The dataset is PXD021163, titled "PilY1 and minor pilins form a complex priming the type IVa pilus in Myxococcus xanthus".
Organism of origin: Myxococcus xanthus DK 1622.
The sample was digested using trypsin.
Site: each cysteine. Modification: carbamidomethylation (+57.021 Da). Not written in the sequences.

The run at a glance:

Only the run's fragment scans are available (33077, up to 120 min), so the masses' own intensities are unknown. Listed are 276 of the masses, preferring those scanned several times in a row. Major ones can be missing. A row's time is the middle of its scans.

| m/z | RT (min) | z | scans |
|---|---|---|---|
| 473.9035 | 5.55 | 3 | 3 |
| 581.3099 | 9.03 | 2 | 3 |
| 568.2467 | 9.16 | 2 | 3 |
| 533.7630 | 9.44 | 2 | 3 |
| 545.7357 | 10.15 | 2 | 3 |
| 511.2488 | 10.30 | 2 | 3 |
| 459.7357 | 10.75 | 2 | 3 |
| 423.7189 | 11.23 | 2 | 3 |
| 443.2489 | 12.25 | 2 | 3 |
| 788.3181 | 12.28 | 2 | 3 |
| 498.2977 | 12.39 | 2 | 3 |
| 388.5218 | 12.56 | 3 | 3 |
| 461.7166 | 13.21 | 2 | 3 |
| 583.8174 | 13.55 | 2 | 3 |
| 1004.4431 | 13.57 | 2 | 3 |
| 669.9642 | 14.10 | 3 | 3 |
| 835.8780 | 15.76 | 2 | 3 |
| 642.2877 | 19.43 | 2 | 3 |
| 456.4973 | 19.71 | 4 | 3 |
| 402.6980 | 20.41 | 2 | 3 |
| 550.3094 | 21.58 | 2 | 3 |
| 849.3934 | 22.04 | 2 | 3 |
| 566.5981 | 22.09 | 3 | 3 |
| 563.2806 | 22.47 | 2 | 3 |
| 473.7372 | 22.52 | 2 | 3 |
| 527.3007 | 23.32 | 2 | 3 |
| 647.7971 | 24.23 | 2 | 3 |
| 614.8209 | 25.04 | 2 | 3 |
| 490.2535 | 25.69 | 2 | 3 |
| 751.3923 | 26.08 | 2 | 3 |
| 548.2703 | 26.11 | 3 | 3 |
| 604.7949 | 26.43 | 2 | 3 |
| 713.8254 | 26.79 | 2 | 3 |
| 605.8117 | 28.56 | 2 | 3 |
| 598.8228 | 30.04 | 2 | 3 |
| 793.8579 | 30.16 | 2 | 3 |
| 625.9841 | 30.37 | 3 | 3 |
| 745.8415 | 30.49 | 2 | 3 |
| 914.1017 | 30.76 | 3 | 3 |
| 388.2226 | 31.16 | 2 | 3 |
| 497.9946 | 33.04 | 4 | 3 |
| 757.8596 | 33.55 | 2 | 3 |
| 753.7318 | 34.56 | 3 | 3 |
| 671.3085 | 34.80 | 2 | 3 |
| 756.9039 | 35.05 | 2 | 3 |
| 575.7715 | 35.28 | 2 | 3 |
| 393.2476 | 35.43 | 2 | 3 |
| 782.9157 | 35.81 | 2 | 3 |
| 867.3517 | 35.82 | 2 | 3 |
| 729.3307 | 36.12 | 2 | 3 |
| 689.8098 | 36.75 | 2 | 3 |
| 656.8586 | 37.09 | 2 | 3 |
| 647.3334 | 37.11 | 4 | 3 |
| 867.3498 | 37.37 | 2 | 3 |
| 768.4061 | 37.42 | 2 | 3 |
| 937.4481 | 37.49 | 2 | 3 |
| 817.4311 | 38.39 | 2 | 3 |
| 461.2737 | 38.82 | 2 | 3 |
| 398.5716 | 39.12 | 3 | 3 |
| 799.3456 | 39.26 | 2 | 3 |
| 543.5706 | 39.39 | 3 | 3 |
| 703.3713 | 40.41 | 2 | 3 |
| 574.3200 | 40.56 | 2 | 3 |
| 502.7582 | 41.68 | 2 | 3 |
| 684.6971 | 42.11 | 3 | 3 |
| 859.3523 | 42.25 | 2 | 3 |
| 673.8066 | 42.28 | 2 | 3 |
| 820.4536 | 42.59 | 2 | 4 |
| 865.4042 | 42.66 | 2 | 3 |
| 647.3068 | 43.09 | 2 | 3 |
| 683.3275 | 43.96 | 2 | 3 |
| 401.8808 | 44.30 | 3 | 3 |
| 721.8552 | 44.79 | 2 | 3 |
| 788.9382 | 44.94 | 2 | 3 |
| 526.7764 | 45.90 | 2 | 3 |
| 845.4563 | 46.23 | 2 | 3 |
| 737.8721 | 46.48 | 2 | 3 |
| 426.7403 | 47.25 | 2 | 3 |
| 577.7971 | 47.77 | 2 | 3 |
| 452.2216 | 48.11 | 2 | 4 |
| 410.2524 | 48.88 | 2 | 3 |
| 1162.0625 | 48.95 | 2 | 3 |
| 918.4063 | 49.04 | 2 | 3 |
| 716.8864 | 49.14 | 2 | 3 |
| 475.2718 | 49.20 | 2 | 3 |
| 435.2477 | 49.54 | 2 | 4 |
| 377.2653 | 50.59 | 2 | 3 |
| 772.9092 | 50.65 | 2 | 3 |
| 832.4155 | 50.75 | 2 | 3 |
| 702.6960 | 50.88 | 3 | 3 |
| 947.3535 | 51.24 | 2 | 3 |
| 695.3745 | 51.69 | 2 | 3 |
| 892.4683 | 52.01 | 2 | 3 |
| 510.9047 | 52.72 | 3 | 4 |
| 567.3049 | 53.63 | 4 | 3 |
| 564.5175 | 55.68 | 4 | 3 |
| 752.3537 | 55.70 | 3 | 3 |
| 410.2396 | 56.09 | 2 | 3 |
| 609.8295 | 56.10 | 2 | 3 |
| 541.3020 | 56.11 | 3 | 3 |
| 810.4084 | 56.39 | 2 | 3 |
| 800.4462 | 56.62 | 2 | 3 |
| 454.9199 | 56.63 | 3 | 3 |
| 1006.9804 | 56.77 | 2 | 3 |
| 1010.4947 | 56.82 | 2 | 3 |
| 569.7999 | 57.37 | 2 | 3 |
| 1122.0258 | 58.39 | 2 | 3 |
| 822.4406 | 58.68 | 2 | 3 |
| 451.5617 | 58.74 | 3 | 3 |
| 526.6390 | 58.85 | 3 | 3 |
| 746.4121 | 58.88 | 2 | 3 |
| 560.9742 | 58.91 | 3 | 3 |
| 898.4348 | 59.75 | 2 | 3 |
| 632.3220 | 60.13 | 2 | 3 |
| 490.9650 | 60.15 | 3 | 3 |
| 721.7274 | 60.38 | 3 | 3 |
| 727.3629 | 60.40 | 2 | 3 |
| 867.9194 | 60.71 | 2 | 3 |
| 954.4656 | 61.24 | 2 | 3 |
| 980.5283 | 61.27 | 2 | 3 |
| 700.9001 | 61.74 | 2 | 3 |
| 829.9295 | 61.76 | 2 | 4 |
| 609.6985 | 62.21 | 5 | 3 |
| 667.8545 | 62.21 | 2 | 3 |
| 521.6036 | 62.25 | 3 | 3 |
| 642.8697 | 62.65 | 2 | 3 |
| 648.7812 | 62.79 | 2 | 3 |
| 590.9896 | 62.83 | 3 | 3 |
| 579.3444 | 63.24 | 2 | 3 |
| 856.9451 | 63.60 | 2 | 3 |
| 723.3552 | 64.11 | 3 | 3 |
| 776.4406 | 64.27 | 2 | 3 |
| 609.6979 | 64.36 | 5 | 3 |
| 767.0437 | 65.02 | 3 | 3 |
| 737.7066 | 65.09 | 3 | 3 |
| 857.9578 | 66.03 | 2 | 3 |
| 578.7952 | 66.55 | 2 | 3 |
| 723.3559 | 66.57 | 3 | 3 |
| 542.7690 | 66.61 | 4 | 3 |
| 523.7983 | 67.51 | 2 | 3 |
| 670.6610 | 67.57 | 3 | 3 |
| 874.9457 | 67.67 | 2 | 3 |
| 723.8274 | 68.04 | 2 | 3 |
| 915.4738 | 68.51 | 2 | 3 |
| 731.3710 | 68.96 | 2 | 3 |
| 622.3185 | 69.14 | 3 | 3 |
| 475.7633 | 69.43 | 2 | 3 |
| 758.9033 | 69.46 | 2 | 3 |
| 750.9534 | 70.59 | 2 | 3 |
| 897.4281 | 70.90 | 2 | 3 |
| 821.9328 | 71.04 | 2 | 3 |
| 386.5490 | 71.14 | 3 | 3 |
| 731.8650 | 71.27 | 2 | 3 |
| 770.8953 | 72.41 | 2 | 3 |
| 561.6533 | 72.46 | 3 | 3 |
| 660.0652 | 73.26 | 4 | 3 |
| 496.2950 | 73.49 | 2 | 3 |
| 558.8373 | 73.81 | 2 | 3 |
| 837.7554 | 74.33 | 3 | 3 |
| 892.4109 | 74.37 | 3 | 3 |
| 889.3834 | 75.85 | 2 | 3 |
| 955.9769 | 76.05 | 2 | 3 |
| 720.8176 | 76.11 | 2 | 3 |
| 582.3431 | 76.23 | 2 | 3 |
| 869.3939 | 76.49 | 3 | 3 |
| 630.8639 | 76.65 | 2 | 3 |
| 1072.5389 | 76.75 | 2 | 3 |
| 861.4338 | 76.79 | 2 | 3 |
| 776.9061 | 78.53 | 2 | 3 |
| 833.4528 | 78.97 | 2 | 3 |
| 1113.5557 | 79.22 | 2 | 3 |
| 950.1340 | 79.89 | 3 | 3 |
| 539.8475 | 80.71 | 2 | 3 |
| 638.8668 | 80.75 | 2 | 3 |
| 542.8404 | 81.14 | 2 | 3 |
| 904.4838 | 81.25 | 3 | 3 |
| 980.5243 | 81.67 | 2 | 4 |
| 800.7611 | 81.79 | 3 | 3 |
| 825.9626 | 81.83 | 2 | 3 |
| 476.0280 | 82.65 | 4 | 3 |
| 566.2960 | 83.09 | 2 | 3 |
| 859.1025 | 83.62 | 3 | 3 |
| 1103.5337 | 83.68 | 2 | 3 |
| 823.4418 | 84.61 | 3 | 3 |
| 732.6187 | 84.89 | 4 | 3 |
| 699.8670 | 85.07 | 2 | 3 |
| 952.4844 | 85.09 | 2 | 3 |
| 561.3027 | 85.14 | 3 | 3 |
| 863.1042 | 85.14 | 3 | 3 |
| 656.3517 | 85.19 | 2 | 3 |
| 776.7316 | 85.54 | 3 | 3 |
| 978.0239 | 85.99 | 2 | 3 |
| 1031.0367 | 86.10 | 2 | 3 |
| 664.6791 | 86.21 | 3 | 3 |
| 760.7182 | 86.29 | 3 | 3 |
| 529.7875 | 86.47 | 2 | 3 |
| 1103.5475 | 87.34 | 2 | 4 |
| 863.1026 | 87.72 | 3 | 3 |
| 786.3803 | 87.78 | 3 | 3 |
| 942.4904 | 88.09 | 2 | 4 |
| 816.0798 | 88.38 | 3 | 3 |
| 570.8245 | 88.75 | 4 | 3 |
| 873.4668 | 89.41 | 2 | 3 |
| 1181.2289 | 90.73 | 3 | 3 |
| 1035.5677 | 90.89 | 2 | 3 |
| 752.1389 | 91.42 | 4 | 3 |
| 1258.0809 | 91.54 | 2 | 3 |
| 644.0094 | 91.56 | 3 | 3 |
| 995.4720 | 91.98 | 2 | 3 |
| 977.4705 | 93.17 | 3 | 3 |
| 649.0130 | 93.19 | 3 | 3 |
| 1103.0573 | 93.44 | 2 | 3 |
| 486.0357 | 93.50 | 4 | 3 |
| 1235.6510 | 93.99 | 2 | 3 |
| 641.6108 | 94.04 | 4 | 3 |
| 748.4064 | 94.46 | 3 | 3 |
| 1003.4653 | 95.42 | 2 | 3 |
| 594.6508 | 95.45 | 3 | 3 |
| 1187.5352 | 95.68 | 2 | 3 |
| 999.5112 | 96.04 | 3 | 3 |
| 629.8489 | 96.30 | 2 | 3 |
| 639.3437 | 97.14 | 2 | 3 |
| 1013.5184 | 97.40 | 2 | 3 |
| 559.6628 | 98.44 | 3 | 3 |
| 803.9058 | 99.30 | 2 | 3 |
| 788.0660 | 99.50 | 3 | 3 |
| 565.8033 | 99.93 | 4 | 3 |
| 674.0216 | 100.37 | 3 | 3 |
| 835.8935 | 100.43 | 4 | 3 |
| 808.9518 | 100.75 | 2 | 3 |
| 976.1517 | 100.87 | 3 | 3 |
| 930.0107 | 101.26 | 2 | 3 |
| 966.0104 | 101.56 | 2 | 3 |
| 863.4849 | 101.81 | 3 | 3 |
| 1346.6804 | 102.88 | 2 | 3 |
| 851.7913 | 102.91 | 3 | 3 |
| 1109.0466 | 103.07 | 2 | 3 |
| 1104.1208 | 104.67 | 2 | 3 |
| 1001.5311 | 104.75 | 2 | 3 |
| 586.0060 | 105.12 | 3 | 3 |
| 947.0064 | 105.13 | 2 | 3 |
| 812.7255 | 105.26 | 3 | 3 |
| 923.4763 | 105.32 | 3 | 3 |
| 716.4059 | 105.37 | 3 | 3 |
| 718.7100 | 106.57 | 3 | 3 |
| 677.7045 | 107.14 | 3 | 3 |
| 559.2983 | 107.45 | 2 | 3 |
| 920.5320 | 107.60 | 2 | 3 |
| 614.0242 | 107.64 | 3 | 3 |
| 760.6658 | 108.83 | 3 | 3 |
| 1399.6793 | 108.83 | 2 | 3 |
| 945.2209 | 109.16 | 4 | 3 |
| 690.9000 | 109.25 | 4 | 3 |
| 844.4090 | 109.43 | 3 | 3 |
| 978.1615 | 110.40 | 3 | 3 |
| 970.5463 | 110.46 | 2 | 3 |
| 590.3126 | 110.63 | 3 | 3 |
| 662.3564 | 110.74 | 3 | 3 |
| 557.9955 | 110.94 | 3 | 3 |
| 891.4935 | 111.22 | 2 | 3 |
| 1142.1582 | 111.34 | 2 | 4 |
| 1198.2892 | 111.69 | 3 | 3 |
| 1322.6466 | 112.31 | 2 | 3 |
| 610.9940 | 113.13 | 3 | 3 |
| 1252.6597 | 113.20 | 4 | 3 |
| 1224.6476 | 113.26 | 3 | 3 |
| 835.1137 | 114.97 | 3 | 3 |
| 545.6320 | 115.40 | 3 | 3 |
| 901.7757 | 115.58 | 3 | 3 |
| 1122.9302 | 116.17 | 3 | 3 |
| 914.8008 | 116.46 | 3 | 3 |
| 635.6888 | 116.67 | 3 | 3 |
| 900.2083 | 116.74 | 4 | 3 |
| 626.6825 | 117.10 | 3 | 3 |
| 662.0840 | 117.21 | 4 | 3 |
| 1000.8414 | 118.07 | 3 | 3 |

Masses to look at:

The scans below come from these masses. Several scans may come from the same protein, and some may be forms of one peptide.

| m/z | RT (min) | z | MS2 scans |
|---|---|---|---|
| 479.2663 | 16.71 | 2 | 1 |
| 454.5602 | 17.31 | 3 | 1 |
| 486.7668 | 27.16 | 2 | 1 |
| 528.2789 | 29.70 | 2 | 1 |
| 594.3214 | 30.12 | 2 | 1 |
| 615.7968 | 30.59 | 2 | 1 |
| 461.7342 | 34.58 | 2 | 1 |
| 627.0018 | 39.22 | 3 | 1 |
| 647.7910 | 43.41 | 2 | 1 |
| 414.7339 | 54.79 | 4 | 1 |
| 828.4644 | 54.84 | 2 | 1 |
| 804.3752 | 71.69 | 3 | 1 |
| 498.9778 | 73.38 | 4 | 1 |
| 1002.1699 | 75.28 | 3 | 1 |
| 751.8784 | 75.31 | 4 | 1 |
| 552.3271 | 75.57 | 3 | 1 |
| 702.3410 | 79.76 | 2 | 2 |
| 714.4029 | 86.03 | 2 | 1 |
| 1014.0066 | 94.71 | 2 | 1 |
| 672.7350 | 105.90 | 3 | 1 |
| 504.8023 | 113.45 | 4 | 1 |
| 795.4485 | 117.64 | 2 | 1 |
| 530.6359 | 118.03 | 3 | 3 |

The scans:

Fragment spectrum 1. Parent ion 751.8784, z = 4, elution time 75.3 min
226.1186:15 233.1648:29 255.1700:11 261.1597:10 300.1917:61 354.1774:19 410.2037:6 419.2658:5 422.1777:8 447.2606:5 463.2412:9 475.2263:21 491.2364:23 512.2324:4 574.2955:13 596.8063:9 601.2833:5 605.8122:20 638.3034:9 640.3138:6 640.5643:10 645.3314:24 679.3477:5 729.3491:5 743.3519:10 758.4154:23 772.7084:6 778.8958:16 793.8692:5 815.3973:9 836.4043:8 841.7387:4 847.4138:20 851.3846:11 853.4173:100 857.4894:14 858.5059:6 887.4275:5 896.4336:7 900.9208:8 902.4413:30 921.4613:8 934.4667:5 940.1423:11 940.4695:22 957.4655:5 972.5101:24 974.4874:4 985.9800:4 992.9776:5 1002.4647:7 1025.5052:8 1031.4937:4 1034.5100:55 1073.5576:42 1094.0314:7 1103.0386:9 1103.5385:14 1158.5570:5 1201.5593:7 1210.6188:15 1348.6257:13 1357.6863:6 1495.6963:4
Explained peaks: y(4) = 475.2263, y(5) = 574.2955, y(6) = 645.3314, y(7) = 758.4154, y(8) = 857.4894, y(9) = 972.5101, y(10) = 1073.5576, y(11) = 1210.6188, y(11)++ = 605.8122, y(12) = 1357.6863, y(12)++ = 679.3477, y(15)++ = 778.8958, y(16)++ = 836.4043, y(18)++ = 921.4613, y(19)++ = 985.9800, y(20)++ = 1034.5100, y(21)++ = 1103.0386, y(24)+++ = 853.4173, y(25)+++ = 902.4413, y(26)+++ = 940.1423, b(3) = 300.1917, b(4) = 447.2606, y(11)-H2O++ = 596.8063, y(20)-H2O++ = 1025.5052, y(21)-H2O++ = 1094.0314, y(22)-NH3++ = 1158.5570, b(16)-H2O++ = 815.3973, b(18)-H2O++ = 957.4655, a(4) = 419.2658, internal-PQ = 226.1186, internal-LF-CO = 233.1648, internal-LF = 261.1597, internal-PQQ = 354.1774, internal-PQQH = 491.2364, internal-PEGID = 512.2324, y(26)+++ 13C = 940.4695, y(21)++ 13C = 1103.5385
Suggested sequence: SVLFPQQHPEGIDAGAFHTDVLAVGNER [0.99]
From: N-succinylarginine dihydrolase (astB, Q1DDF6)

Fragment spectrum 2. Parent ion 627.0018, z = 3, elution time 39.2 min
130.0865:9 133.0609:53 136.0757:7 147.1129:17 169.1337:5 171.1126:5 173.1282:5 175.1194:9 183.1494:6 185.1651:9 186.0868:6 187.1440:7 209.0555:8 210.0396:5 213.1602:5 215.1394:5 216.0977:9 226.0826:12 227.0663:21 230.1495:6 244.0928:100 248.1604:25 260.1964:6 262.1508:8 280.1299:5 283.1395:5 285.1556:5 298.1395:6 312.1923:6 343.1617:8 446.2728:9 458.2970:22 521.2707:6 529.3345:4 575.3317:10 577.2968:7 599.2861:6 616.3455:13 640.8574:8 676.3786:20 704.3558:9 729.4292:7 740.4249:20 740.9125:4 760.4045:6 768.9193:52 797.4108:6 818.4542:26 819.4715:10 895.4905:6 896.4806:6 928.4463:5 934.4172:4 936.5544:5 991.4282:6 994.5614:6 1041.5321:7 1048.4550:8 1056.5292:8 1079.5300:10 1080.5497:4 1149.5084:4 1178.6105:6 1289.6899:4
Explained peaks: y(1) = 147.1129, y(2) = 248.1604, y(4) = 458.2970, y(5) = 529.3345, y(7) = 740.4249, y(9) = 936.5544, y(12)++ = 640.8574, y(13)++ = 676.3786, y(15)++ = 768.9193, y(16)++ = 818.4542, b(2) = 244.0928, b(3) = 343.1617, y(1)-NH3 = 130.0865, y(2)-H2O = 230.1495, y(15)-NH3++ = 760.4045, b(2)-H2O = 226.0826, b(2)-NH3 = 227.0663, a(2) = 216.0977, internal-GQ = 186.0868, internal-IT-CO = 187.1440, internal-IT = 215.1394, internal-PNA = 283.1395, internal-QVG = 285.1556, internal-PIT = 312.1923
Suggested sequence: DQVGQAMGRPVPNAPITK [0.99]
From: Phosphotransferase (MXAN_2042, Q1DAQ2)

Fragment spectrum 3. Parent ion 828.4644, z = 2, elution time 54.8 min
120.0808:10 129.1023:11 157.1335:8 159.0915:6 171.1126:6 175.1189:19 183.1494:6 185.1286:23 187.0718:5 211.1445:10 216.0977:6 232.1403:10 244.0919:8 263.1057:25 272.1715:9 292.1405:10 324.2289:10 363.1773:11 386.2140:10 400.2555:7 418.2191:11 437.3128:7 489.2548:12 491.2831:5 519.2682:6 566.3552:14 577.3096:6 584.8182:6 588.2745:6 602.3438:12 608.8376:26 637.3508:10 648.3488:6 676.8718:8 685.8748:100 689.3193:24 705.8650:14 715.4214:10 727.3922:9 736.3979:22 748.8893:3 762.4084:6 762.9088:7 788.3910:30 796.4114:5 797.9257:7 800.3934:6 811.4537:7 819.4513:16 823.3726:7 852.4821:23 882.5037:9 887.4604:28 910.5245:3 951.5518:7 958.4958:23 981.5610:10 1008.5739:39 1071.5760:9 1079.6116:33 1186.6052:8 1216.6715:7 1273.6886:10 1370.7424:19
Explained peaks: y(1) = 175.1189, y(2) = 232.1403, y(3) = 418.2191, y(4) = 489.2548, y(5) = 602.3438, y(6) = 715.4214, y(7) = 852.4821, y(8) = 951.5518, y(9) = 1008.5739, y(10) = 1079.6116, y(11) = 1216.6715, y(11)++ = 608.8376, y(12) = 1273.6886, y(12)++ = 637.3508, y(13) = 1370.7424, y(13)++ = 685.8748, y(14)++ = 736.3979, b(2) = 185.1286, b(6) = 577.3096, b(7) = 648.3488, y(14)-H2O++ = 727.3922, y(15)-H2O++ = 762.9088, a(2) = 157.1335, prec-H2O++ = 819.4513, internal-PGH = 292.1405, internal-PGHA = 363.1773, internal-PGHAGV = 519.2682, imm. W = 159.0915
Suggested sequence: LATPGHAGVHLLAWGR [0.99]
From: N-succinylarginine dihydrolase (astB, Q1DDF6)

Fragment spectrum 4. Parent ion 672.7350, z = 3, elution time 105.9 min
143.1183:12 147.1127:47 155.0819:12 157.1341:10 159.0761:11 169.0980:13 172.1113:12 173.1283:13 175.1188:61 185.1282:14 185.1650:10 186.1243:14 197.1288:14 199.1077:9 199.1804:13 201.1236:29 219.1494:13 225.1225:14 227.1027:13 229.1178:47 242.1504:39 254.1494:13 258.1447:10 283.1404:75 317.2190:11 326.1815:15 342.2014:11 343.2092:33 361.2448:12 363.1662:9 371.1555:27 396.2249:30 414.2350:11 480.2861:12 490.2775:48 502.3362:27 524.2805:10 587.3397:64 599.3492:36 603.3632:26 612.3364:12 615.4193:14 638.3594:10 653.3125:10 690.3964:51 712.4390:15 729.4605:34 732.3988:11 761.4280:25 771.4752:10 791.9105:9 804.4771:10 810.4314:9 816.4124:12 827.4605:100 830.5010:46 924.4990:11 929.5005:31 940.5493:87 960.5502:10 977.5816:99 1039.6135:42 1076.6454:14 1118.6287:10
Explained peaks: y(1) = 147.1127, y(3) = 317.2190, y(5) = 502.3362, y(6) = 615.4193, y(7) = 729.4605, y(8) = 830.5010, y(9) = 977.5816, y(10) = 1076.6454, b(6) = 599.3492, b(7) = 712.4390, b(8) = 827.4605, b(8)++ = 414.2350, b(9) = 940.5493, b(10) = 1039.6135, y(9)-NH3 = 960.5502, y(9)-H2O++ = 480.2861, b(2)-NH3 = 199.1077, b(8)-NH3 = 810.4314, internal-ILD = 342.2014, internal-FTN = 363.1662
Suggested sequence: KSAAQILDIVFTNIGKAVK [0.99]
From: DNA-binding protein HU (hup, Q1DCD2)

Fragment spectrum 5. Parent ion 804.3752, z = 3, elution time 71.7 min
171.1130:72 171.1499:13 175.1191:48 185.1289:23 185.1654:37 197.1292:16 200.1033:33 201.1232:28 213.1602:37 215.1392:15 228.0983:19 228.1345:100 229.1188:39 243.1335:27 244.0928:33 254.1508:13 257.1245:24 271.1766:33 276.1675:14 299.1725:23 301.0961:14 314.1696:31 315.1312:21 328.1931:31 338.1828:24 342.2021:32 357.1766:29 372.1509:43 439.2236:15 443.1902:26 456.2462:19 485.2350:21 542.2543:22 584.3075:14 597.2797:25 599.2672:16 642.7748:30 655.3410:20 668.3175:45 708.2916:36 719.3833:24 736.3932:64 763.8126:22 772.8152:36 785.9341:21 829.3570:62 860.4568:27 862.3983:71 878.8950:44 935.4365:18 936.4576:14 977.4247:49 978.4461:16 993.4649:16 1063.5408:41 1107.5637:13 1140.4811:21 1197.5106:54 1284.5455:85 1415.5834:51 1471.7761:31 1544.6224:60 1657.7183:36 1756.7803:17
Explained peaks: y(1) = 175.1191, y(2) = 338.1828, y(4) = 597.2797, y(5) = 668.3175, y(7) = 862.3983, y(8) = 977.4247, y(9) = 1140.4811, y(10) = 1197.5106, y(11) = 1284.5455, y(11)++ = 642.7748, y(12) = 1415.5834, y(12)++ = 708.2916, y(13) = 1544.6224, y(13)++ = 772.8152, y(14) = 1657.7183, y(14)++ = 829.3570, y(15) = 1756.7803, y(15)++ = 878.8950, y(16)++ = 935.4365, b(2) = 171.1130, b(3) = 228.1345, b(4) = 299.1725, b(6) = 542.2543, b(7) = 655.3410, y(13)-H2O++ = 763.8126, b(8)-H2O = 736.3932, a(4) = 271.1766, internal-IV-CO = 185.1654, internal-AQ = 200.1033, internal-DI-CO = 201.1232, internal-IV = 213.1602, internal-IE-CO = 215.1392, internal-DI = 229.1188, internal-IE = 243.1335, internal-QD = 244.0928, internal-GAQ = 257.1245, internal-AQD = 315.1312, internal-VIE = 342.2021, internal-QDI = 357.1766, internal-GAQD = 372.1509, internal-QDIV = 456.2462
Suggested sequence: VAGAQDIVIEMSGYDGHACVYR [0.99]
From: TIGR02265 family protein (MXAN_1445, Q1DCC1)

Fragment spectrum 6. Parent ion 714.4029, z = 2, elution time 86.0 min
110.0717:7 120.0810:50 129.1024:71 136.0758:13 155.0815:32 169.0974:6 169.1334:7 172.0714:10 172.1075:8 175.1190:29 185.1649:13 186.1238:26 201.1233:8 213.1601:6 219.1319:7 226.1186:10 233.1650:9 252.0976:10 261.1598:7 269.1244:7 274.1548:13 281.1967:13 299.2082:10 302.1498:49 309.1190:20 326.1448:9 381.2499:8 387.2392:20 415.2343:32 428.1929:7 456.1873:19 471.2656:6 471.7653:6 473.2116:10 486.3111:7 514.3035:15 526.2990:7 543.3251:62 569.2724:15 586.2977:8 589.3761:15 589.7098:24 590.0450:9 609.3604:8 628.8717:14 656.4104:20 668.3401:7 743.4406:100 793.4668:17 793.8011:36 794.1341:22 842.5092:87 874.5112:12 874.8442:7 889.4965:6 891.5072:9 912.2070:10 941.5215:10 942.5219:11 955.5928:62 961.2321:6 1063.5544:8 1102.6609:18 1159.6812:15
Explained peaks: y(1) = 175.1190, y(5) = 543.3251, y(6) = 656.4104, y(7) = 743.4406, y(8) = 842.5092, y(9) = 955.5928, y(10) = 1102.6609, y(11) = 1159.6812, y(12)++ = 628.8717, b(2) = 172.0714, b(3) = 269.1244, b(4) = 326.1448, b(5) = 473.2116, b(6) = 586.2977, y(5)-NH3 = 526.2990, b(3)-NH3 = 252.0976, b(4)-NH3 = 309.1190, b(5)-NH3 = 456.1873, b(6)-NH3 = 569.2724, b(7)-NH3 = 668.3401, internal-PG = 155.0815, internal-PA = 169.0974, internal-LV-CO = 185.1649, internal-SI = 201.1233, internal-LV = 213.1601, internal-FL-CO = 233.1650, internal-FL = 261.1598, internal-PGF = 302.1498, internal-PGFL = 415.2343, internal-PGFLV = 514.3035, imm. F = 120.0810
Suggested sequence: GNPGFLVSIPASLR [0.98]
From: Phosphotransferase (MXAN_2042, Q1DAQ2)

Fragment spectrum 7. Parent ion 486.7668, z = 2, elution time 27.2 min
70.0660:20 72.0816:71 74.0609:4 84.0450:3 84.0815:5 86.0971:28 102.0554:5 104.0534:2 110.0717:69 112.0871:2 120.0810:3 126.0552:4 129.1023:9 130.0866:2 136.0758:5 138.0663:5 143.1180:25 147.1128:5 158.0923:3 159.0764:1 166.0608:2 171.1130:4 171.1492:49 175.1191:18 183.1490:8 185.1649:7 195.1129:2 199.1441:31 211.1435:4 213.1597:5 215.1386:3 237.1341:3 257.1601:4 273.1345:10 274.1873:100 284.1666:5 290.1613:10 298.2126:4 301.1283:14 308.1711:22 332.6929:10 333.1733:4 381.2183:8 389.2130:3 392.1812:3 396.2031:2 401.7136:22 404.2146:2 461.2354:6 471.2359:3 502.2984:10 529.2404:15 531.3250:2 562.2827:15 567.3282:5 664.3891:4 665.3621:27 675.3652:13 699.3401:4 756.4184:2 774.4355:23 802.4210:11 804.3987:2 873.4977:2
Explained peaks: y(1) = 175.1191, y(2) = 274.1873, y(3) = 389.2130, y(4) = 502.2984, y(5) = 665.3621, y(6) = 802.4210, y(6)++ = 401.7136, b(2) = 171.1130, b(3) = 308.1711, b(4) = 471.2359, b(6) = 699.3401, y(1)-NH3 = 158.0923, y(2)-NH3 = 257.1601, b(3)-H2O = 290.1613, a(2) = 143.1180, internal-VH = 237.1341, internal-HY-CO = 273.1345, internal-HY = 301.1283, internal-YLD = 392.1812, internal-HYLD = 529.2404, imm. V = 72.0816, imm. L/I = 86.0971, imm. H = 110.0717, imm. R-NH3 = 112.0871, imm. Y = 136.0758
Suggested sequence: AVHYLDVR [0.99]
From: N-succinylarginine dihydrolase (astB, Q1DDF6)
Likely also present: VVVLTGAGEK (2+), giving y(1) = 147.1128, b(2) = 199.1441, b(3) = 298.2126, y(4) = 404.2146, y(5) = 461.2354, y(6) = 562.2827, y(7) = 675.3652, y(8) = 774.4355

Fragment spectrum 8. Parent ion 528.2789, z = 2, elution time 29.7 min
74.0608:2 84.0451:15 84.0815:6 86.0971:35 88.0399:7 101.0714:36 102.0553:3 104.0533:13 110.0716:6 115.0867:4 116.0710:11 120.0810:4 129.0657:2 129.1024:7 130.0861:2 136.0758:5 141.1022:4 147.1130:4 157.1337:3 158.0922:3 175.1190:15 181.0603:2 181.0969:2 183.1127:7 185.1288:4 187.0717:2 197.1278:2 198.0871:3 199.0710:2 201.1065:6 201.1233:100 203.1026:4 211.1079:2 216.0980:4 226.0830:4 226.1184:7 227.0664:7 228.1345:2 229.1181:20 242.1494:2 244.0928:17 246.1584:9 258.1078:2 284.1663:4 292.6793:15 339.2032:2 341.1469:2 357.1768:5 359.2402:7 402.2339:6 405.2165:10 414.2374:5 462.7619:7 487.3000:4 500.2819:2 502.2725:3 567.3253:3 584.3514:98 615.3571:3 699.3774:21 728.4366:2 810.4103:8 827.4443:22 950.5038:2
Explained peaks: y(1) = 175.1190, y(2) = 246.1584, y(3) = 359.2402, y(4) = 487.3000, y(5) = 584.3514, y(5)++ = 292.6793, y(6) = 699.3774, y(7) = 827.4443, b(2) = 229.1181, b(3) = 357.1768, y(1)-NH3 = 158.0922, y(5)-NH3 = 567.3253, y(5)-NH3++ = 284.1663, y(7)-H2O++ = 405.2165, b(2)-H2O = 211.1079, a(1) = 88.0399, a(2) = 201.1233, internal-LA-CO = 157.1337, internal-LA = 185.1288, internal-QD-CO = 216.0980, internal-PQ = 226.1184, internal-LQ = 242.1494, internal-QD = 244.0928, internal-PQL = 339.2032, internal-QDP = 341.1469, imm. Q-NH3 = 84.0451, imm. L/I = 86.0971, imm. Q = 101.0714
Suggested sequence: DLQDPQLAR [0.99]
From: N-succinylarginine dihydrolase (astB, Q1DDF6)

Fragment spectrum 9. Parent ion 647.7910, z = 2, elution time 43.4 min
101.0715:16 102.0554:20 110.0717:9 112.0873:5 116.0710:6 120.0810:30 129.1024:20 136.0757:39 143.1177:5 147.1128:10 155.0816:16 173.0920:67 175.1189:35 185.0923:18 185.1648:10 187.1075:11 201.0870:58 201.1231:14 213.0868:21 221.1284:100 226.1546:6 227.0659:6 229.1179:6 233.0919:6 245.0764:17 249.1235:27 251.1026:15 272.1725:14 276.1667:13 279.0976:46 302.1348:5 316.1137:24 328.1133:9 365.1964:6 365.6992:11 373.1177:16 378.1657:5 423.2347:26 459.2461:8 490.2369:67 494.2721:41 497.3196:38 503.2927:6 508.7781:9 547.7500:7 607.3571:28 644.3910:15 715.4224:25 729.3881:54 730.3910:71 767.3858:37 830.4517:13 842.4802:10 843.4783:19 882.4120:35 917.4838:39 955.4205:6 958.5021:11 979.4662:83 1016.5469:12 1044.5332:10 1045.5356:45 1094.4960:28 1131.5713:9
Explained peaks: y(1) = 175.1189, y(2) = 276.1667, y(3) = 423.2347, y(4) = 494.2721, y(5) = 607.3571, y(6) = 767.3858, y(7) = 882.4120, y(8) = 979.4662, y(8)++ = 490.2369, y(9) = 1094.4960, y(9)++ = 547.7500, b(2) = 201.0870, b(3) = 316.1137, a(2) = 173.0920, internal-DPD = 328.1133, internal-PDC = 373.1177, imm. E = 102.0554, imm. R-NH3 = 112.0873, imm. F = 120.0810
Suggested sequence: AEDPDCLAFTR [0.99]
From: Phosphotransferase (MXAN_2042, Q1DAQ2)

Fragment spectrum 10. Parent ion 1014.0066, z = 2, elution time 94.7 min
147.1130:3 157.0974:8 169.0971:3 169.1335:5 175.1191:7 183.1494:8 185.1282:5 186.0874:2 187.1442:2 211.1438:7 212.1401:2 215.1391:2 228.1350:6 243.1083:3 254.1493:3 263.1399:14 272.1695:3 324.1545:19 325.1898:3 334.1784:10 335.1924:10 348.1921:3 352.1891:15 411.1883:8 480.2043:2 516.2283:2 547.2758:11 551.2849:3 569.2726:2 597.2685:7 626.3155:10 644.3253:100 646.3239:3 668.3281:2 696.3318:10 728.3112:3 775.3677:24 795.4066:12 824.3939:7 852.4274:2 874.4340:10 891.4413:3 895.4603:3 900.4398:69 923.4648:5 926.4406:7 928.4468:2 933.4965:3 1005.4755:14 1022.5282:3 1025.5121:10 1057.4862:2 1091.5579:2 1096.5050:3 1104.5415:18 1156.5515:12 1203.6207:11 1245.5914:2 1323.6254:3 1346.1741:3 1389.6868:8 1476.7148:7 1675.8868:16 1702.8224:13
Explained peaks: y(1) = 147.1130, y(3) = 335.1924, y(5) = 547.2758, y(6) = 644.3253, y(7) = 775.3677, y(8) = 874.4340, y(9) = 1005.4755, y(10) = 1104.5415, y(11) = 1203.6207, y(12) = 1389.6868, y(13) = 1476.7148, y(15) = 1702.8224, y(16)++ = 900.4398, b(2) = 157.0974, b(3) = 228.1350, b(4) = 325.1898, b(6) = 551.2849, b(8) = 824.3939, b(9) = 923.4648, b(10) = 1022.5282, y(6)-H2O = 626.3155, y(16)-H2O++ = 891.4413, internal-AP = 169.0971, internal-PPE = 324.1545, internal-PPES = 411.1883, internal-PPESW = 597.2685, internal-PPESWV = 696.3318
Suggested sequence: VGAPPESWVVMVMPPDSTK [0.99]
From: Phosphotransferase (MXAN_2042, Q1DAQ2)

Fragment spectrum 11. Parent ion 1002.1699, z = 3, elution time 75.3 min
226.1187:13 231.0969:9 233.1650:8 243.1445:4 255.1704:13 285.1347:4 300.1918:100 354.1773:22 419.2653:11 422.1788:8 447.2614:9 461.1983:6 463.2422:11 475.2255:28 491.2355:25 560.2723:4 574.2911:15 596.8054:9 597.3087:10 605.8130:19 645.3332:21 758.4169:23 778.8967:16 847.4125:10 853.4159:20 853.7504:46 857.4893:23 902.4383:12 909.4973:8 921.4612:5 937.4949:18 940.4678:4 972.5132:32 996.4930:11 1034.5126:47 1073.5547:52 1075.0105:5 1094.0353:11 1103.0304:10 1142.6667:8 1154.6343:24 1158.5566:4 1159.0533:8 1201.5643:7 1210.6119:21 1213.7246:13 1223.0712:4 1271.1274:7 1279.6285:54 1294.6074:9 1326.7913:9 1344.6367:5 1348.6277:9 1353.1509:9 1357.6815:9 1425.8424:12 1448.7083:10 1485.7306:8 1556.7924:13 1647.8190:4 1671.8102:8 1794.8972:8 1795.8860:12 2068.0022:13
The same neutral mass as scan 1, at another charge and at about the same time. The peaks in common include scan 1's y(11), y(11)++, y(12), y(15)++, y(18)++, y(20)++, y(21)++ and y(25)+++.
Explained peaks: y(4) = 475.2255, y(5) = 574.2911, y(6) = 645.3332, y(7) = 758.4169, y(8) = 857.4893, y(9) = 972.5132, y(10) = 1073.5547, y(11) = 1210.6119, y(11)++ = 605.8130, y(12) = 1357.6815, y(14) = 1485.7306, y(15) = 1556.7924, y(15)++ = 778.8967, y(16) = 1671.8102, y(18)++ = 921.4612, y(20) = 2068.0022, y(20)++ = 1034.5126, y(21)++ = 1103.0304, y(24)++ = 1279.6285, y(25)++ = 1353.1509, y(25)+++ = 902.4383, b(3) = 300.1918, b(4) = 447.2614, b(8) = 937.4949, b(13) = 1448.7083, b(16) = 1647.8190, b(17) = 1794.8972, y(11)-H2O++ = 596.8054, y(11)-NH3++ = 597.3087, y(21)-H2O++ = 1094.0353, y(22)-NH3++ = 1158.5566, y(24)-NH3++ = 1271.1274, y(25)-NH3++ = 1344.6367, a(4) = 419.2653, a(8) = 909.4973, prec-NH3+++ = 996.4930, internal-PQ = 226.1187, internal-FH = 285.1347, internal-PQQ = 354.1773, internal-PQQH = 491.2355, y(22)-NH3++ 13C = 1159.0533, b(17) 13C = 1795.8860
Suggested sequence: SVLFPQQHPEGIDAGAFHTDVLAVGNER [0.99]
From: N-succinylarginine dihydrolase (astB, Q1DDF6)

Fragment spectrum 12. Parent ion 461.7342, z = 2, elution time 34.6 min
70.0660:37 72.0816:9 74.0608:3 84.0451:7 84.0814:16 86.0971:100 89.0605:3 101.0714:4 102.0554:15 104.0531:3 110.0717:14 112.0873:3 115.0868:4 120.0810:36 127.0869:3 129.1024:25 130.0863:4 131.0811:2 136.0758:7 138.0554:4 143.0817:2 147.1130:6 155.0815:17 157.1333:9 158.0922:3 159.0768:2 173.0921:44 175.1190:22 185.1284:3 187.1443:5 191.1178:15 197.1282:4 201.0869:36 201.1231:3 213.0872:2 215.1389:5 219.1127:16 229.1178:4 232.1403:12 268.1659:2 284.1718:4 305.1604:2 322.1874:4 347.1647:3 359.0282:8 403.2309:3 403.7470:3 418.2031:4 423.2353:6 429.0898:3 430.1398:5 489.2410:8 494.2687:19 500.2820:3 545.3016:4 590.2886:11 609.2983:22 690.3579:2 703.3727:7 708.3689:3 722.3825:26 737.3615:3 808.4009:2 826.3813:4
Explained peaks: y(1) = 175.1190, y(2) = 322.1874, y(3) = 423.2353, y(4) = 494.2687, y(5) = 609.2983, y(6) = 722.3825, b(2) = 201.0869, y(1)-NH3 = 158.0922, y(2)-NH3 = 305.1604, a(2) = 173.0921, internal-LD-CO = 201.1231, internal-LD = 229.1178, imm. T = 74.0608, imm. E-H2O = 84.0451, imm. L/I = 86.0971, imm. E = 102.0554, imm. R-NH3 = 112.0873, imm. F = 120.0810
Suggested sequence: AELDATFR [0.99]
From: Phosphotransferase (MXAN_2042, Q1DAQ2)

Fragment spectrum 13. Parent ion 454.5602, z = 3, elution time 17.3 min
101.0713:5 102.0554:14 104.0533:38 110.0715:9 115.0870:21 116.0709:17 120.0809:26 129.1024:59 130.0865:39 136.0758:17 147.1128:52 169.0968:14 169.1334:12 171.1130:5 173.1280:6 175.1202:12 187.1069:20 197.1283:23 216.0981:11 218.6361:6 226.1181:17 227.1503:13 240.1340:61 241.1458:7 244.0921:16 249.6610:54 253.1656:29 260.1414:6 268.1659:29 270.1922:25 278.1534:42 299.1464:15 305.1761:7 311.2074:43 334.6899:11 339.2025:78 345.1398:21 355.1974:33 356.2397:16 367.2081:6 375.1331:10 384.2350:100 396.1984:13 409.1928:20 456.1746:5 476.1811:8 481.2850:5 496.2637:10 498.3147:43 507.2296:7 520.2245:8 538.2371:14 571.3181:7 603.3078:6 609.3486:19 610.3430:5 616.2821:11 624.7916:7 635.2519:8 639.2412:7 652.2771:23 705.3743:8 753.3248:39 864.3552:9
Explained peaks: y(1) = 147.1128, y(2) = 278.1534, y(3) = 409.1928, y(4) = 538.2371, y(5) = 652.2771, y(6) = 753.3248, y(10)++ = 624.7916, b(2) = 270.1922, b(3) = 384.2350, b(4) = 481.2850, b(4)++ = 241.1458, b(5) = 609.3486, b(5)++ = 305.1761, y(1)-H2O = 129.1024, y(1)-NH3 = 130.0865, y(2)-H2O = 260.1414, y(4)-H2O = 520.2245, y(5)-NH3 = 635.2519, y(7)-NH3 = 864.3552, y(10)-NH3++ = 616.2821, b(2)-NH3 = 253.1656, b(3)-NH3 = 367.2081, a(3) = 356.2397, internal-TNE = 345.1398, internal-NEM = 375.1331, internal-TNEM = 476.1811, internal-RNPQ = 496.2637, imm. Q = 101.0713, imm. E = 102.0554, imm. M = 104.0533
Suggested sequence: IRNPQTNEMMK [0.99]
From: DNA-binding protein HU (hup, Q1DCD2)

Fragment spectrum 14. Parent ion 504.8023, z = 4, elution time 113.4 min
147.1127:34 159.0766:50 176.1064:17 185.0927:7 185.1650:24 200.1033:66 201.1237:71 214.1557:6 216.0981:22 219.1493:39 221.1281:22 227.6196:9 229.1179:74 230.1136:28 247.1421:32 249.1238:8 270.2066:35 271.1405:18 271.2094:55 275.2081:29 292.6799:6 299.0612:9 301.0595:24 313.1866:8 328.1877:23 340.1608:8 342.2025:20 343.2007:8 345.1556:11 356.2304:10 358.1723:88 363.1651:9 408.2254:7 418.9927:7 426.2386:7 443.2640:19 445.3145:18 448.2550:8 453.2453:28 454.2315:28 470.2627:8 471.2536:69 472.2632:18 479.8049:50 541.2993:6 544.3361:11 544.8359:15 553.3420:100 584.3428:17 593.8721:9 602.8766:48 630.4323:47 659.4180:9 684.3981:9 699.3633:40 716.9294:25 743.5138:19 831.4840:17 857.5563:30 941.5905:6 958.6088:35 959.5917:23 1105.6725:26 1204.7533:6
Explained peaks: y(1) = 147.1127, y(2) = 275.2081, y(4) = 445.3145, y(6) = 630.4323, y(7) = 743.5138, y(8) = 857.5563, y(9) = 958.6088, y(9)++ = 479.8049, y(10) = 1105.6725, y(10)++ = 553.3420, y(11) = 1204.7533, y(11)++ = 602.8766, y(12)++ = 659.4180, y(13)++ = 716.9294, b(2) = 159.0766, b(3) = 230.1136, b(4) = 358.1723, b(5) = 471.2536, b(6) = 584.3428, b(7) = 699.3633, y(9)-NH3 = 941.5905, y(10)-H2O++ = 544.3361, y(11)-H2O++ = 593.8721, b(4)-H2O = 340.1608, b(5)-H2O = 453.2453, b(5)-NH3 = 454.2315, a(5) = 443.2640, internal-AQ = 200.1033, internal-LD-CO = 201.1237, internal-TN = 216.0981, internal-VF-CO = 219.1493, internal-FT-CO = 221.1281, internal-LD = 229.1179, internal-VF = 247.1421, internal-FT = 249.1238, internal-AAQ = 271.1405, internal-AQI = 313.1866, internal-DIV = 328.1877, internal-ILD = 342.2025, internal-FTN-H2O = 345.1556, internal-GKAV = 356.2304, internal-FTN = 363.1651, internal-QILD = 470.2627
Suggested sequence: SAAQILDIVFTNIGKAVKK [0.99]
From: DNA-binding protein HU (hup, Q1DCD2)

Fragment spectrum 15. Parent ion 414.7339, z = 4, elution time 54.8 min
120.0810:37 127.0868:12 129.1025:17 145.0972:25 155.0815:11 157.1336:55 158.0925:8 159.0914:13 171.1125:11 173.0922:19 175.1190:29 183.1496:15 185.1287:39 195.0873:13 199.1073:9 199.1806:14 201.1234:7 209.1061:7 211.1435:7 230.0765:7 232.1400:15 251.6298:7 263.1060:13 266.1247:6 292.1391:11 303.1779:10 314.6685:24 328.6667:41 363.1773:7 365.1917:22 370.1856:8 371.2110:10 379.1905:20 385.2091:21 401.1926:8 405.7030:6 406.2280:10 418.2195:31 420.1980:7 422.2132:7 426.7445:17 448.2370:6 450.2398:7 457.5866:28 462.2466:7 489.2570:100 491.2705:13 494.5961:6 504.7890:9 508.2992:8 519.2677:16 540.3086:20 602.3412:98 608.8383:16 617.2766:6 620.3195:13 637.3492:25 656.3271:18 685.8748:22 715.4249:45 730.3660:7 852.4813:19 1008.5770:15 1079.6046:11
The same neutral mass as scan 3, at another charge and at about the same time. Shared peaks include that scan's y(5), y(6), y(7), y(9), y(10), y(11)++, y(12)++ and y(13)++.
Explained peaks: y(1) = 175.1190, y(2) = 232.1400, y(3) = 418.2195, y(4) = 489.2570, y(5) = 602.3412, y(6) = 715.4249, y(7) = 852.4813, y(7)++ = 426.7445, y(9) = 1008.5770, y(9)++ = 504.7890, y(10) = 1079.6046, y(10)++ = 540.3086, y(11)++ = 608.8383, y(11)+++ = 406.2280, y(12)++ = 637.3492, y(13)++ = 685.8748, y(13)+++ = 457.5866, y(14)+++ = 491.2705, b(2) = 185.1287, y(1)-NH3 = 158.0925, y(3)-NH3 = 401.1926, b(10)-H2O++ = 462.2466, a(2) = 157.1336, internal-PG-CO = 127.0868, internal-AT-CO = 145.0972, internal-PG = 155.0815, internal-TP-CO = 171.1125, internal-AT = 173.0922, internal-GH = 195.0873, internal-TP = 199.1073, internal-GHA = 266.1247, internal-PGH = 292.1391, internal-PGHA = 363.1773, internal-HAGV = 365.1917, internal-PGHAG = 420.1980, internal-PGHAGV = 519.2677, imm. W = 159.0914
Suggested sequence: LATPGHAGVHLLAWGR [0.99]
From: N-succinylarginine dihydrolase (astB, Q1DDF6)

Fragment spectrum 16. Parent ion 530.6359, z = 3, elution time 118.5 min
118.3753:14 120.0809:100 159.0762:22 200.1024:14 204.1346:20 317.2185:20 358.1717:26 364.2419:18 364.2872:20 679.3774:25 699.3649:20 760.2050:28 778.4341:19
Compared with scan 14, the neutral mass is about 426.29 Da lighter. The peaks in common include that scan's b(2), b(4) and b(7). Shifted by that mass: scan 14's y(6) to 204.1346 (y(2) here), y(7) to 317.2185 (y(3) here), y(10) to 679.3774 (y(6) here).
Explained peaks: y(2) = 204.1346, y(3) = 317.2185, y(6) = 679.3774, b(2) = 159.0762, b(4) = 358.1717, b(7) = 699.3649, internal-AQ = 200.1024, imm. F = 120.0809
Suggested sequence: SAAQILDIVFTNIGK [0.99]
From: DNA-binding protein HU (hup, Q1DCD2)

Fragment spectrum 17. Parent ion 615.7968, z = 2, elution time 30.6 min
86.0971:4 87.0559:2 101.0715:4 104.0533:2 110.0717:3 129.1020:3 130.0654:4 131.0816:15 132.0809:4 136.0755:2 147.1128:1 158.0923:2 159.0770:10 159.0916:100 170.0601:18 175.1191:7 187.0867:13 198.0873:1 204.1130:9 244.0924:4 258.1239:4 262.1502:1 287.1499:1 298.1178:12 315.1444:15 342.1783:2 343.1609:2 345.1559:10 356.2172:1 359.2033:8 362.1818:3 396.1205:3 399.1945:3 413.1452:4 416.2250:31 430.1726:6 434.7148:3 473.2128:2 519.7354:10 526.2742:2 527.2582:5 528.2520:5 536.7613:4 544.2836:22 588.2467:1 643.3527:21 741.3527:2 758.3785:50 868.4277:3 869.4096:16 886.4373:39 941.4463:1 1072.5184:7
Explained peaks: y(1) = 175.1191, y(2) = 262.1502, y(3) = 359.2033, y(4) = 416.2250, y(5) = 544.2836, y(6) = 643.3527, y(7) = 758.3785, y(8) = 886.4373, y(9) = 1072.5184, y(9)++ = 536.7613, b(2) = 159.0770, b(3) = 345.1559, b(4) = 473.2128, b(5) = 588.2467, y(1)-NH3 = 158.0923, y(3)-NH3 = 342.1783, y(4)-NH3 = 399.1945, y(5)-H2O = 526.2742, y(5)-NH3 = 527.2582, y(7)-NH3 = 741.3527, y(8)-H2O = 868.4277, y(8)-NH3 = 869.4096, y(8)-H2O++ = 434.7148, y(9)-NH3++ = 528.2520, a(2) = 131.0816, internal-QD = 244.0924, internal-AW = 258.1239, internal-WQ-CO = 287.1499, internal-WQ = 315.1444, internal-QDV = 343.1609, internal-WQD = 430.1726, imm. Q = 101.0715, imm. W = 159.0916
Suggested sequence: SAWQDVQGPSR [0.99]
From: N-succinylarginine dihydrolase (astB, Q1DDF6)

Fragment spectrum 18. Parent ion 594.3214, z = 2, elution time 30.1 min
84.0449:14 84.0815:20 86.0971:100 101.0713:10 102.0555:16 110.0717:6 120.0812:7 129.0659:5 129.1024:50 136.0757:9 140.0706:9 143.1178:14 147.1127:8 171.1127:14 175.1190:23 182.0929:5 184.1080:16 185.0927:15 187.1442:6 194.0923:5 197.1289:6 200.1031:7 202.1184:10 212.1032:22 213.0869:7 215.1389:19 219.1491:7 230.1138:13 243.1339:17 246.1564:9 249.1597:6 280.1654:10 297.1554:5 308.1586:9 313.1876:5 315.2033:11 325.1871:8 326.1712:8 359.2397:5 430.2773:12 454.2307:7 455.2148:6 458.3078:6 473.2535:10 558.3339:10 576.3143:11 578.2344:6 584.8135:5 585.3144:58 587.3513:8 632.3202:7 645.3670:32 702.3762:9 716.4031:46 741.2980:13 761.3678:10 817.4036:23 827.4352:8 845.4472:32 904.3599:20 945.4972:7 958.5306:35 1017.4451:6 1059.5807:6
Explained peaks: y(1) = 175.1190, y(2) = 246.1564, y(3) = 359.2397, y(4) = 430.2773, y(5) = 558.3339, y(6) = 645.3670, y(7) = 716.4031, y(8) = 845.4472, y(9) = 958.5306, y(10) = 1059.5807, b(2) = 230.1138, y(8)-H2O = 827.4352, b(2)-H2O = 212.1032, b(2)-NH3 = 213.0869, b(3)-H2O = 325.1871, b(3)-NH3 = 326.1712, b(4)-H2O = 454.2307, b(4)-NH3 = 455.2148, a(1) = 101.0713, a(2) = 202.1184, a(3) = 315.2033, prec-H2O++ = 585.3144, internal-TL-CO = 187.1442, internal-TL-H2O = 197.1289, internal-QA = 200.1031, internal-TL = 215.1389, internal-LE = 243.1339, internal-QAL = 313.1876, imm. E-H2O = 84.0449, imm. L/I = 86.0971, imm. E = 102.0555
Suggested sequence: QTLEASQALAR [0.99]
From: N-succinylarginine dihydrolase (astB, Q1DDF6)

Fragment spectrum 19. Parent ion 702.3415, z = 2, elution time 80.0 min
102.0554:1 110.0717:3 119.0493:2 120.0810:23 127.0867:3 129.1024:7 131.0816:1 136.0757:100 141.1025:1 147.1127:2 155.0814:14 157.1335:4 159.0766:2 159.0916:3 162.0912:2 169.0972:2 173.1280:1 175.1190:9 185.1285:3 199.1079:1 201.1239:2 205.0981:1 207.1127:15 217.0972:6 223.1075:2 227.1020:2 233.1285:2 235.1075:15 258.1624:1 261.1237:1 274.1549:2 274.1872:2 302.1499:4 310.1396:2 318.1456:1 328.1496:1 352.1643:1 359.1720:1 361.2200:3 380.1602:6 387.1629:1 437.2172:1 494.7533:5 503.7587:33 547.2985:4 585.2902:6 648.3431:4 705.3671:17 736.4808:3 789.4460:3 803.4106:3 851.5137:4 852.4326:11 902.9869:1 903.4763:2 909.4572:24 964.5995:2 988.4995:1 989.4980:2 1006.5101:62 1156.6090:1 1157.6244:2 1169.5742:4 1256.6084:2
Explained peaks: y(1) = 175.1190, y(2) = 274.1872, y(3) = 361.2200, y(4) = 547.2985, y(5) = 648.3431, y(6) = 705.3671, y(7) = 852.4326, y(8) = 909.4572, y(9) = 1006.5101, y(9)++ = 503.7587, y(10) = 1169.5742, y(10)++ = 585.2902, y(11) = 1256.6084, b(2) = 235.1075, y(9)-H2O = 988.4995, y(9)-H2O++ = 494.7533, b(2)-H2O = 217.0972, b(3)-H2O = 380.1602, a(2) = 207.1127, internal-PG-CO = 127.0867, internal-GT-CO = 131.0816, internal-PG = 155.0814, internal-GT = 159.0766, internal-GF = 205.0981, internal-YP-CO = 233.1285, internal-YP = 261.1237, internal-PGF = 302.1499, internal-YPG = 318.1456, internal-PGFG = 359.1720, imm. F = 120.0810, imm. Y = 136.0757, imm. W = 159.0916
Suggested sequence: FSYPGFGTWSVR [0.99]
From: DNA-binding protein HU (hup, Q1DCD2)

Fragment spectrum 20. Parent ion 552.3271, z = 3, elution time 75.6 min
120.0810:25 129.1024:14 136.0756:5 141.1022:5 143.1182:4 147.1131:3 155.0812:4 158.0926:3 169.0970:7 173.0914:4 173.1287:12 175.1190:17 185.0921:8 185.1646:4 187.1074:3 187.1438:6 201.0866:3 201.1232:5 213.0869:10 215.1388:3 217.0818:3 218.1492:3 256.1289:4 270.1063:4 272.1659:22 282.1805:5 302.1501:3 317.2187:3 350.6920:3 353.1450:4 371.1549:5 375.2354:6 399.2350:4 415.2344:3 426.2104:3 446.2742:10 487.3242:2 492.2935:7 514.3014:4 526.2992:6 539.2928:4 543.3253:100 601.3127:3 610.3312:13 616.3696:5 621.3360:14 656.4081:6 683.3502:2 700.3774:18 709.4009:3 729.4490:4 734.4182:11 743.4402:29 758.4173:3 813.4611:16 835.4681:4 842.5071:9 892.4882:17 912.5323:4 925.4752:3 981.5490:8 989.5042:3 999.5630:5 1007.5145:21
Compared with scan 6, this peptide measures about 227.17 Da heavier. The peaks in common include scan 6's y(1), y(5), y(6), y(7) and y(8). Moved by the same mass: that scan's b(2) to 399.2350 (b(4) here), b(5) to 700.3774 (b(7) here), b(6) to 813.4611 (b(8) here).
Explained peaks: y(1) = 175.1190, y(3) = 375.2354, y(4) = 446.2742, y(5) = 543.3253, y(5)++ = 272.1659, y(6) = 656.4081, y(7) = 743.4402, y(8) = 842.5071, b(4) = 399.2350, b(7) = 700.3774, b(7)++ = 350.6920, b(8) = 813.4611, b(9) = 912.5323, b(10) = 999.5630, y(1)-NH3 = 158.0926, y(5)-NH3 = 526.2992, b(7)-NH3 = 683.3502, b(10)-H2O = 981.5490, internal-PA-CO = 141.1022, internal-PG = 155.0812, internal-PA = 169.0970, internal-SI-CO = 173.1287, internal-VS = 187.1074, internal-SI = 201.1232, internal-PAS = 256.1289, internal-IPA = 282.1805, internal-PGF = 302.1501, internal-PGFL = 415.2344, internal-PGFLV = 514.3014, imm. F = 120.0810
Suggested sequence: VKGNPGFLVSIPASLR [0.99]
From: Phosphotransferase (MXAN_2042, Q1DAQ2)

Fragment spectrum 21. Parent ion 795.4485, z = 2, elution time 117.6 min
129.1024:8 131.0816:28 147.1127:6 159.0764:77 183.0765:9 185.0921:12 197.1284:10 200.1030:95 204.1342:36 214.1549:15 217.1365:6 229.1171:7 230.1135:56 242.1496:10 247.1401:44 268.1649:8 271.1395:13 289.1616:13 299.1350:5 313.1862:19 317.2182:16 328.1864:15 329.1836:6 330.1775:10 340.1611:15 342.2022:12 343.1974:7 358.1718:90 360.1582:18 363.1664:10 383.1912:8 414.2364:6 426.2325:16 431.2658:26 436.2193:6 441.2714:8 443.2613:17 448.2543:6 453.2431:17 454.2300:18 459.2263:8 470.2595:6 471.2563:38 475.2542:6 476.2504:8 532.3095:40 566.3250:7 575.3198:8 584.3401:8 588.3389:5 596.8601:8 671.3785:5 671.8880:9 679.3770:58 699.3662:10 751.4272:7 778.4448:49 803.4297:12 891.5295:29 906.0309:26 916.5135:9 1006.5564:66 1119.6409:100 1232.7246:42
The same neutral mass as scan 16, in a different charge state. The peaks in common include that scan's b(2), b(4), b(7), y(2), y(3) and y(6).
Explained peaks: y(1) = 147.1127, y(2) = 204.1342, y(3) = 317.2182, y(4) = 431.2658, y(5) = 532.3095, y(6) = 679.3770, y(7) = 778.4448, y(8) = 891.5295, y(9) = 1006.5564, y(10) = 1119.6409, y(11) = 1232.7246, b(2) = 159.0764, b(3) = 230.1135, b(4) = 358.1718, b(5) = 471.2563, b(6) = 584.3401, b(7) = 699.3662, y(1)-H2O = 129.1024, y(4)-NH3 = 414.2364, y(12)-H2O++ = 671.8880, b(4)-H2O = 340.1611, b(5)-H2O = 453.2431, b(5)-NH3 = 454.2300, b(6)-H2O = 566.3250, a(2) = 131.0816, a(4) = 330.1775, a(5) = 443.2613, internal-AQ = 200.1030, internal-QI-CO = 214.1549, internal-LD = 229.1171, internal-QI = 242.1496, internal-AAQ = 271.1395, internal-AQI = 313.1862, internal-DIV = 328.1864, internal-TNI = 329.1836, internal-ILD = 342.2022, internal-FTN = 363.1664, internal-LDIV = 441.2714, internal-QILD = 470.2595, internal-DIVF = 475.2542, internal-FTNI = 476.2504
Suggested sequence: SAAQILDIVFTNIGK [0.99]
From: DNA-binding protein HU (hup, Q1DCD2)

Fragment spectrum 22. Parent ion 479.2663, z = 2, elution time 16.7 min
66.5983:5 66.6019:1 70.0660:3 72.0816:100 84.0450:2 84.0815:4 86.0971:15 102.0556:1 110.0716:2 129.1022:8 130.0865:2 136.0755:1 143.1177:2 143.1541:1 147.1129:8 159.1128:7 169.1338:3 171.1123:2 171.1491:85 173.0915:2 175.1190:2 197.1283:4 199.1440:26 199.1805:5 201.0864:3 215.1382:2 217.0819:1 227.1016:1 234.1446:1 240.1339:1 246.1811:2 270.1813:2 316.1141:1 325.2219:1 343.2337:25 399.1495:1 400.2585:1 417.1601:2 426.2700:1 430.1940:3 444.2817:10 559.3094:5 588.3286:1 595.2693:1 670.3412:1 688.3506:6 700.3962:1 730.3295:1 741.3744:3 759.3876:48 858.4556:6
Explained peaks: y(1) = 147.1129, y(2) = 246.1811, y(3) = 343.2337, y(4) = 444.2817, y(5) = 559.3094, y(6) = 688.3506, y(7) = 759.3876, y(8) = 858.4556, b(2) = 199.1440, b(3) = 270.1813, y(1)-H2O = 129.1022, y(1)-NH3 = 130.0865, y(3)-H2O = 325.2219, y(4)-H2O = 426.2700, y(6)-H2O = 670.3412, y(7)-H2O = 741.3744, a(2) = 171.1491, internal-VA-CO = 143.1177, internal-PV-CO = 169.1338, internal-VA = 171.1123, internal-AE-CO = 173.0915, internal-PV = 197.1283, internal-AE = 201.0864, internal-DT = 217.0819, internal-AED = 316.1141, internal-AEDT = 417.1601, imm. P = 70.0660, imm. V = 72.0816, imm. E-H2O = 84.0450, imm. K-NH3 = 84.0815, imm. E = 102.0556
Suggested sequence: VVAEDTPVK [0.99]
From: N-succinylarginine dihydrolase (astB, Q1DDF6)

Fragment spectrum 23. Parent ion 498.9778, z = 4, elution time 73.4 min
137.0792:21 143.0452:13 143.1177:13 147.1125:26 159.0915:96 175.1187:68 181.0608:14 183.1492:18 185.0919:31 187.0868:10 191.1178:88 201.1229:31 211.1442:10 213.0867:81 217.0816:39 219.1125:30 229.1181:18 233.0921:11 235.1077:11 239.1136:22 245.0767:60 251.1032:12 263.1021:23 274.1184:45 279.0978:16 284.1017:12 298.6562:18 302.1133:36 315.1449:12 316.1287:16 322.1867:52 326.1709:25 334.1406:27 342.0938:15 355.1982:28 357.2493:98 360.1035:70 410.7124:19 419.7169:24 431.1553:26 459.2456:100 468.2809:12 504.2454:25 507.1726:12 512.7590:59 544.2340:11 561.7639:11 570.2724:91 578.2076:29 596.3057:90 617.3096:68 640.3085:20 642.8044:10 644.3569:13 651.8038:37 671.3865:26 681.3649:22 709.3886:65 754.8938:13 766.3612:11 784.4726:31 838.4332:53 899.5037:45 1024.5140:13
Explained peaks: y(1) = 175.1187, y(2) = 322.1867, y(3) = 459.2456, y(4) = 596.3057, y(4)++ = 298.6562, y(5) = 709.3886, y(5)++ = 355.1982, y(6) = 838.4332, y(6)++ = 419.7169, y(7) = 1024.5140, y(7)++ = 512.7590, y(8)++ = 570.2724, y(9)++ = 651.8038, b(2) = 219.1125, b(3) = 334.1406, b(5) = 578.2076, y(6)-H2O++ = 410.7124, y(7)-NH3++ = 504.2454, y(8)-NH3++ = 561.7639, y(9)-H2O++ = 642.8044, b(3)-H2O = 316.1287, a(2) = 191.1178, internal-DL-CO = 201.1229, internal-DE-CO = 217.0816, internal-DL = 229.1181, internal-FD-CO = 235.1077, internal-DE = 245.0767, internal-YD-CO = 251.1032, internal-FD = 263.1021, internal-DW-CO = 274.1184, internal-YD = 279.0978, internal-DW = 302.1133, internal-DED-H2O = 342.0938, internal-DED = 360.1035, internal-DWE = 431.1553, internal-FDED = 507.1726, imm. W = 159.0915
Suggested sequence: AFDEDLYDWELHHFR [0.99]
From: Phosphotransferase (MXAN_2042, Q1DAQ2)

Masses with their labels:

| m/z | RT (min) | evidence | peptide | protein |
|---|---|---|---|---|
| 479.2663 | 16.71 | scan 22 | VVAEDTPVK | astB |
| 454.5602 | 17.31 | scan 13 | IRNPQTNEMMK | hup |
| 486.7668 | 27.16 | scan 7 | AVHYLDVR | astB |
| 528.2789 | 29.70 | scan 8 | DLQDPQLAR | astB |
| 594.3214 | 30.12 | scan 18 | QTLEASQALAR | astB |
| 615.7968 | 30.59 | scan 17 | SAWQDVQGPSR | astB |
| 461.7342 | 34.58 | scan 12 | AELDATFR | Phosphotransferase (Q1DAQ2) |
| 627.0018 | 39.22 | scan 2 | DQVGQAMGRPVPNAPITK | Phosphotransferase (Q1DAQ2) |
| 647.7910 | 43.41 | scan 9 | AEDPDCLAFTR | Phosphotransferase (Q1DAQ2) |
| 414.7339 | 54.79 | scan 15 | LATPGHAGVHLLAWGR | astB |
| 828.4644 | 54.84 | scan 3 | LATPGHAGVHLLAWGR | astB |
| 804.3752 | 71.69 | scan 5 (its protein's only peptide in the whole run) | VAGAQDIVIEMSGYDGHACVYR | TIGR02265 family protein (Q1DCC1) (rests on one peptide) |
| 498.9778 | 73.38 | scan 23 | AFDEDLYDWELHHFR | Phosphotransferase (Q1DAQ2) |
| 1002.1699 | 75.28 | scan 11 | SVLFPQQHPEGIDAGAFHTDVLAVGNER | astB |
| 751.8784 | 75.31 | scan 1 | SVLFPQQHPEGIDAGAFHTDVLAVGNER | astB |
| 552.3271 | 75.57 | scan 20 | VKGNPGFLVSIPASLR | Phosphotransferase (Q1DAQ2) |
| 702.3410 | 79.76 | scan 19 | FSYPGFGTWSVR | hup |
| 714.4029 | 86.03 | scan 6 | GNPGFLVSIPASLR | Phosphotransferase (Q1DAQ2) |
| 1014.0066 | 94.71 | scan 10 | VGAPPESWVVMVMPPDSTK | Phosphotransferase (Q1DAQ2) |
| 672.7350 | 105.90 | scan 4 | KSAAQILDIVFTNIGKAVK | hup |
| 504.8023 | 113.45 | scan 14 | SAAQILDIVFTNIGKAVKK | hup |
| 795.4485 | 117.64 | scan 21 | SAAQILDIVFTNIGK | hup |
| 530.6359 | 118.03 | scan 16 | SAAQILDIVFTNIGK | hup |

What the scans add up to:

- Scans 1, 3, 7, 8, 11, 15, 17, 18 and 22: 7 peptides of N-succinylarginine dihydrolase (astB, Q1DDF6). These scans cover residues 180-206, 211-221, 229-256, 337-353 and 409-417 of its 440 residues.
- Scans 2, 6, 9, 10, 12, 20 and 23: 7 peptides of Phosphotransferase (MXAN_2042, Q1DAQ2). These scans cover residues 9-26, 39-57, 141-166, 184-191 and 303-318 of its 346 residues.
- Scans 4, 13, 14, 16, 19 and 21: 5 peptides of DNA-binding protein HU (hup, Q1DCD2). These scans cover residues 19-38, 42-53 and 60-70 of its 89 residues.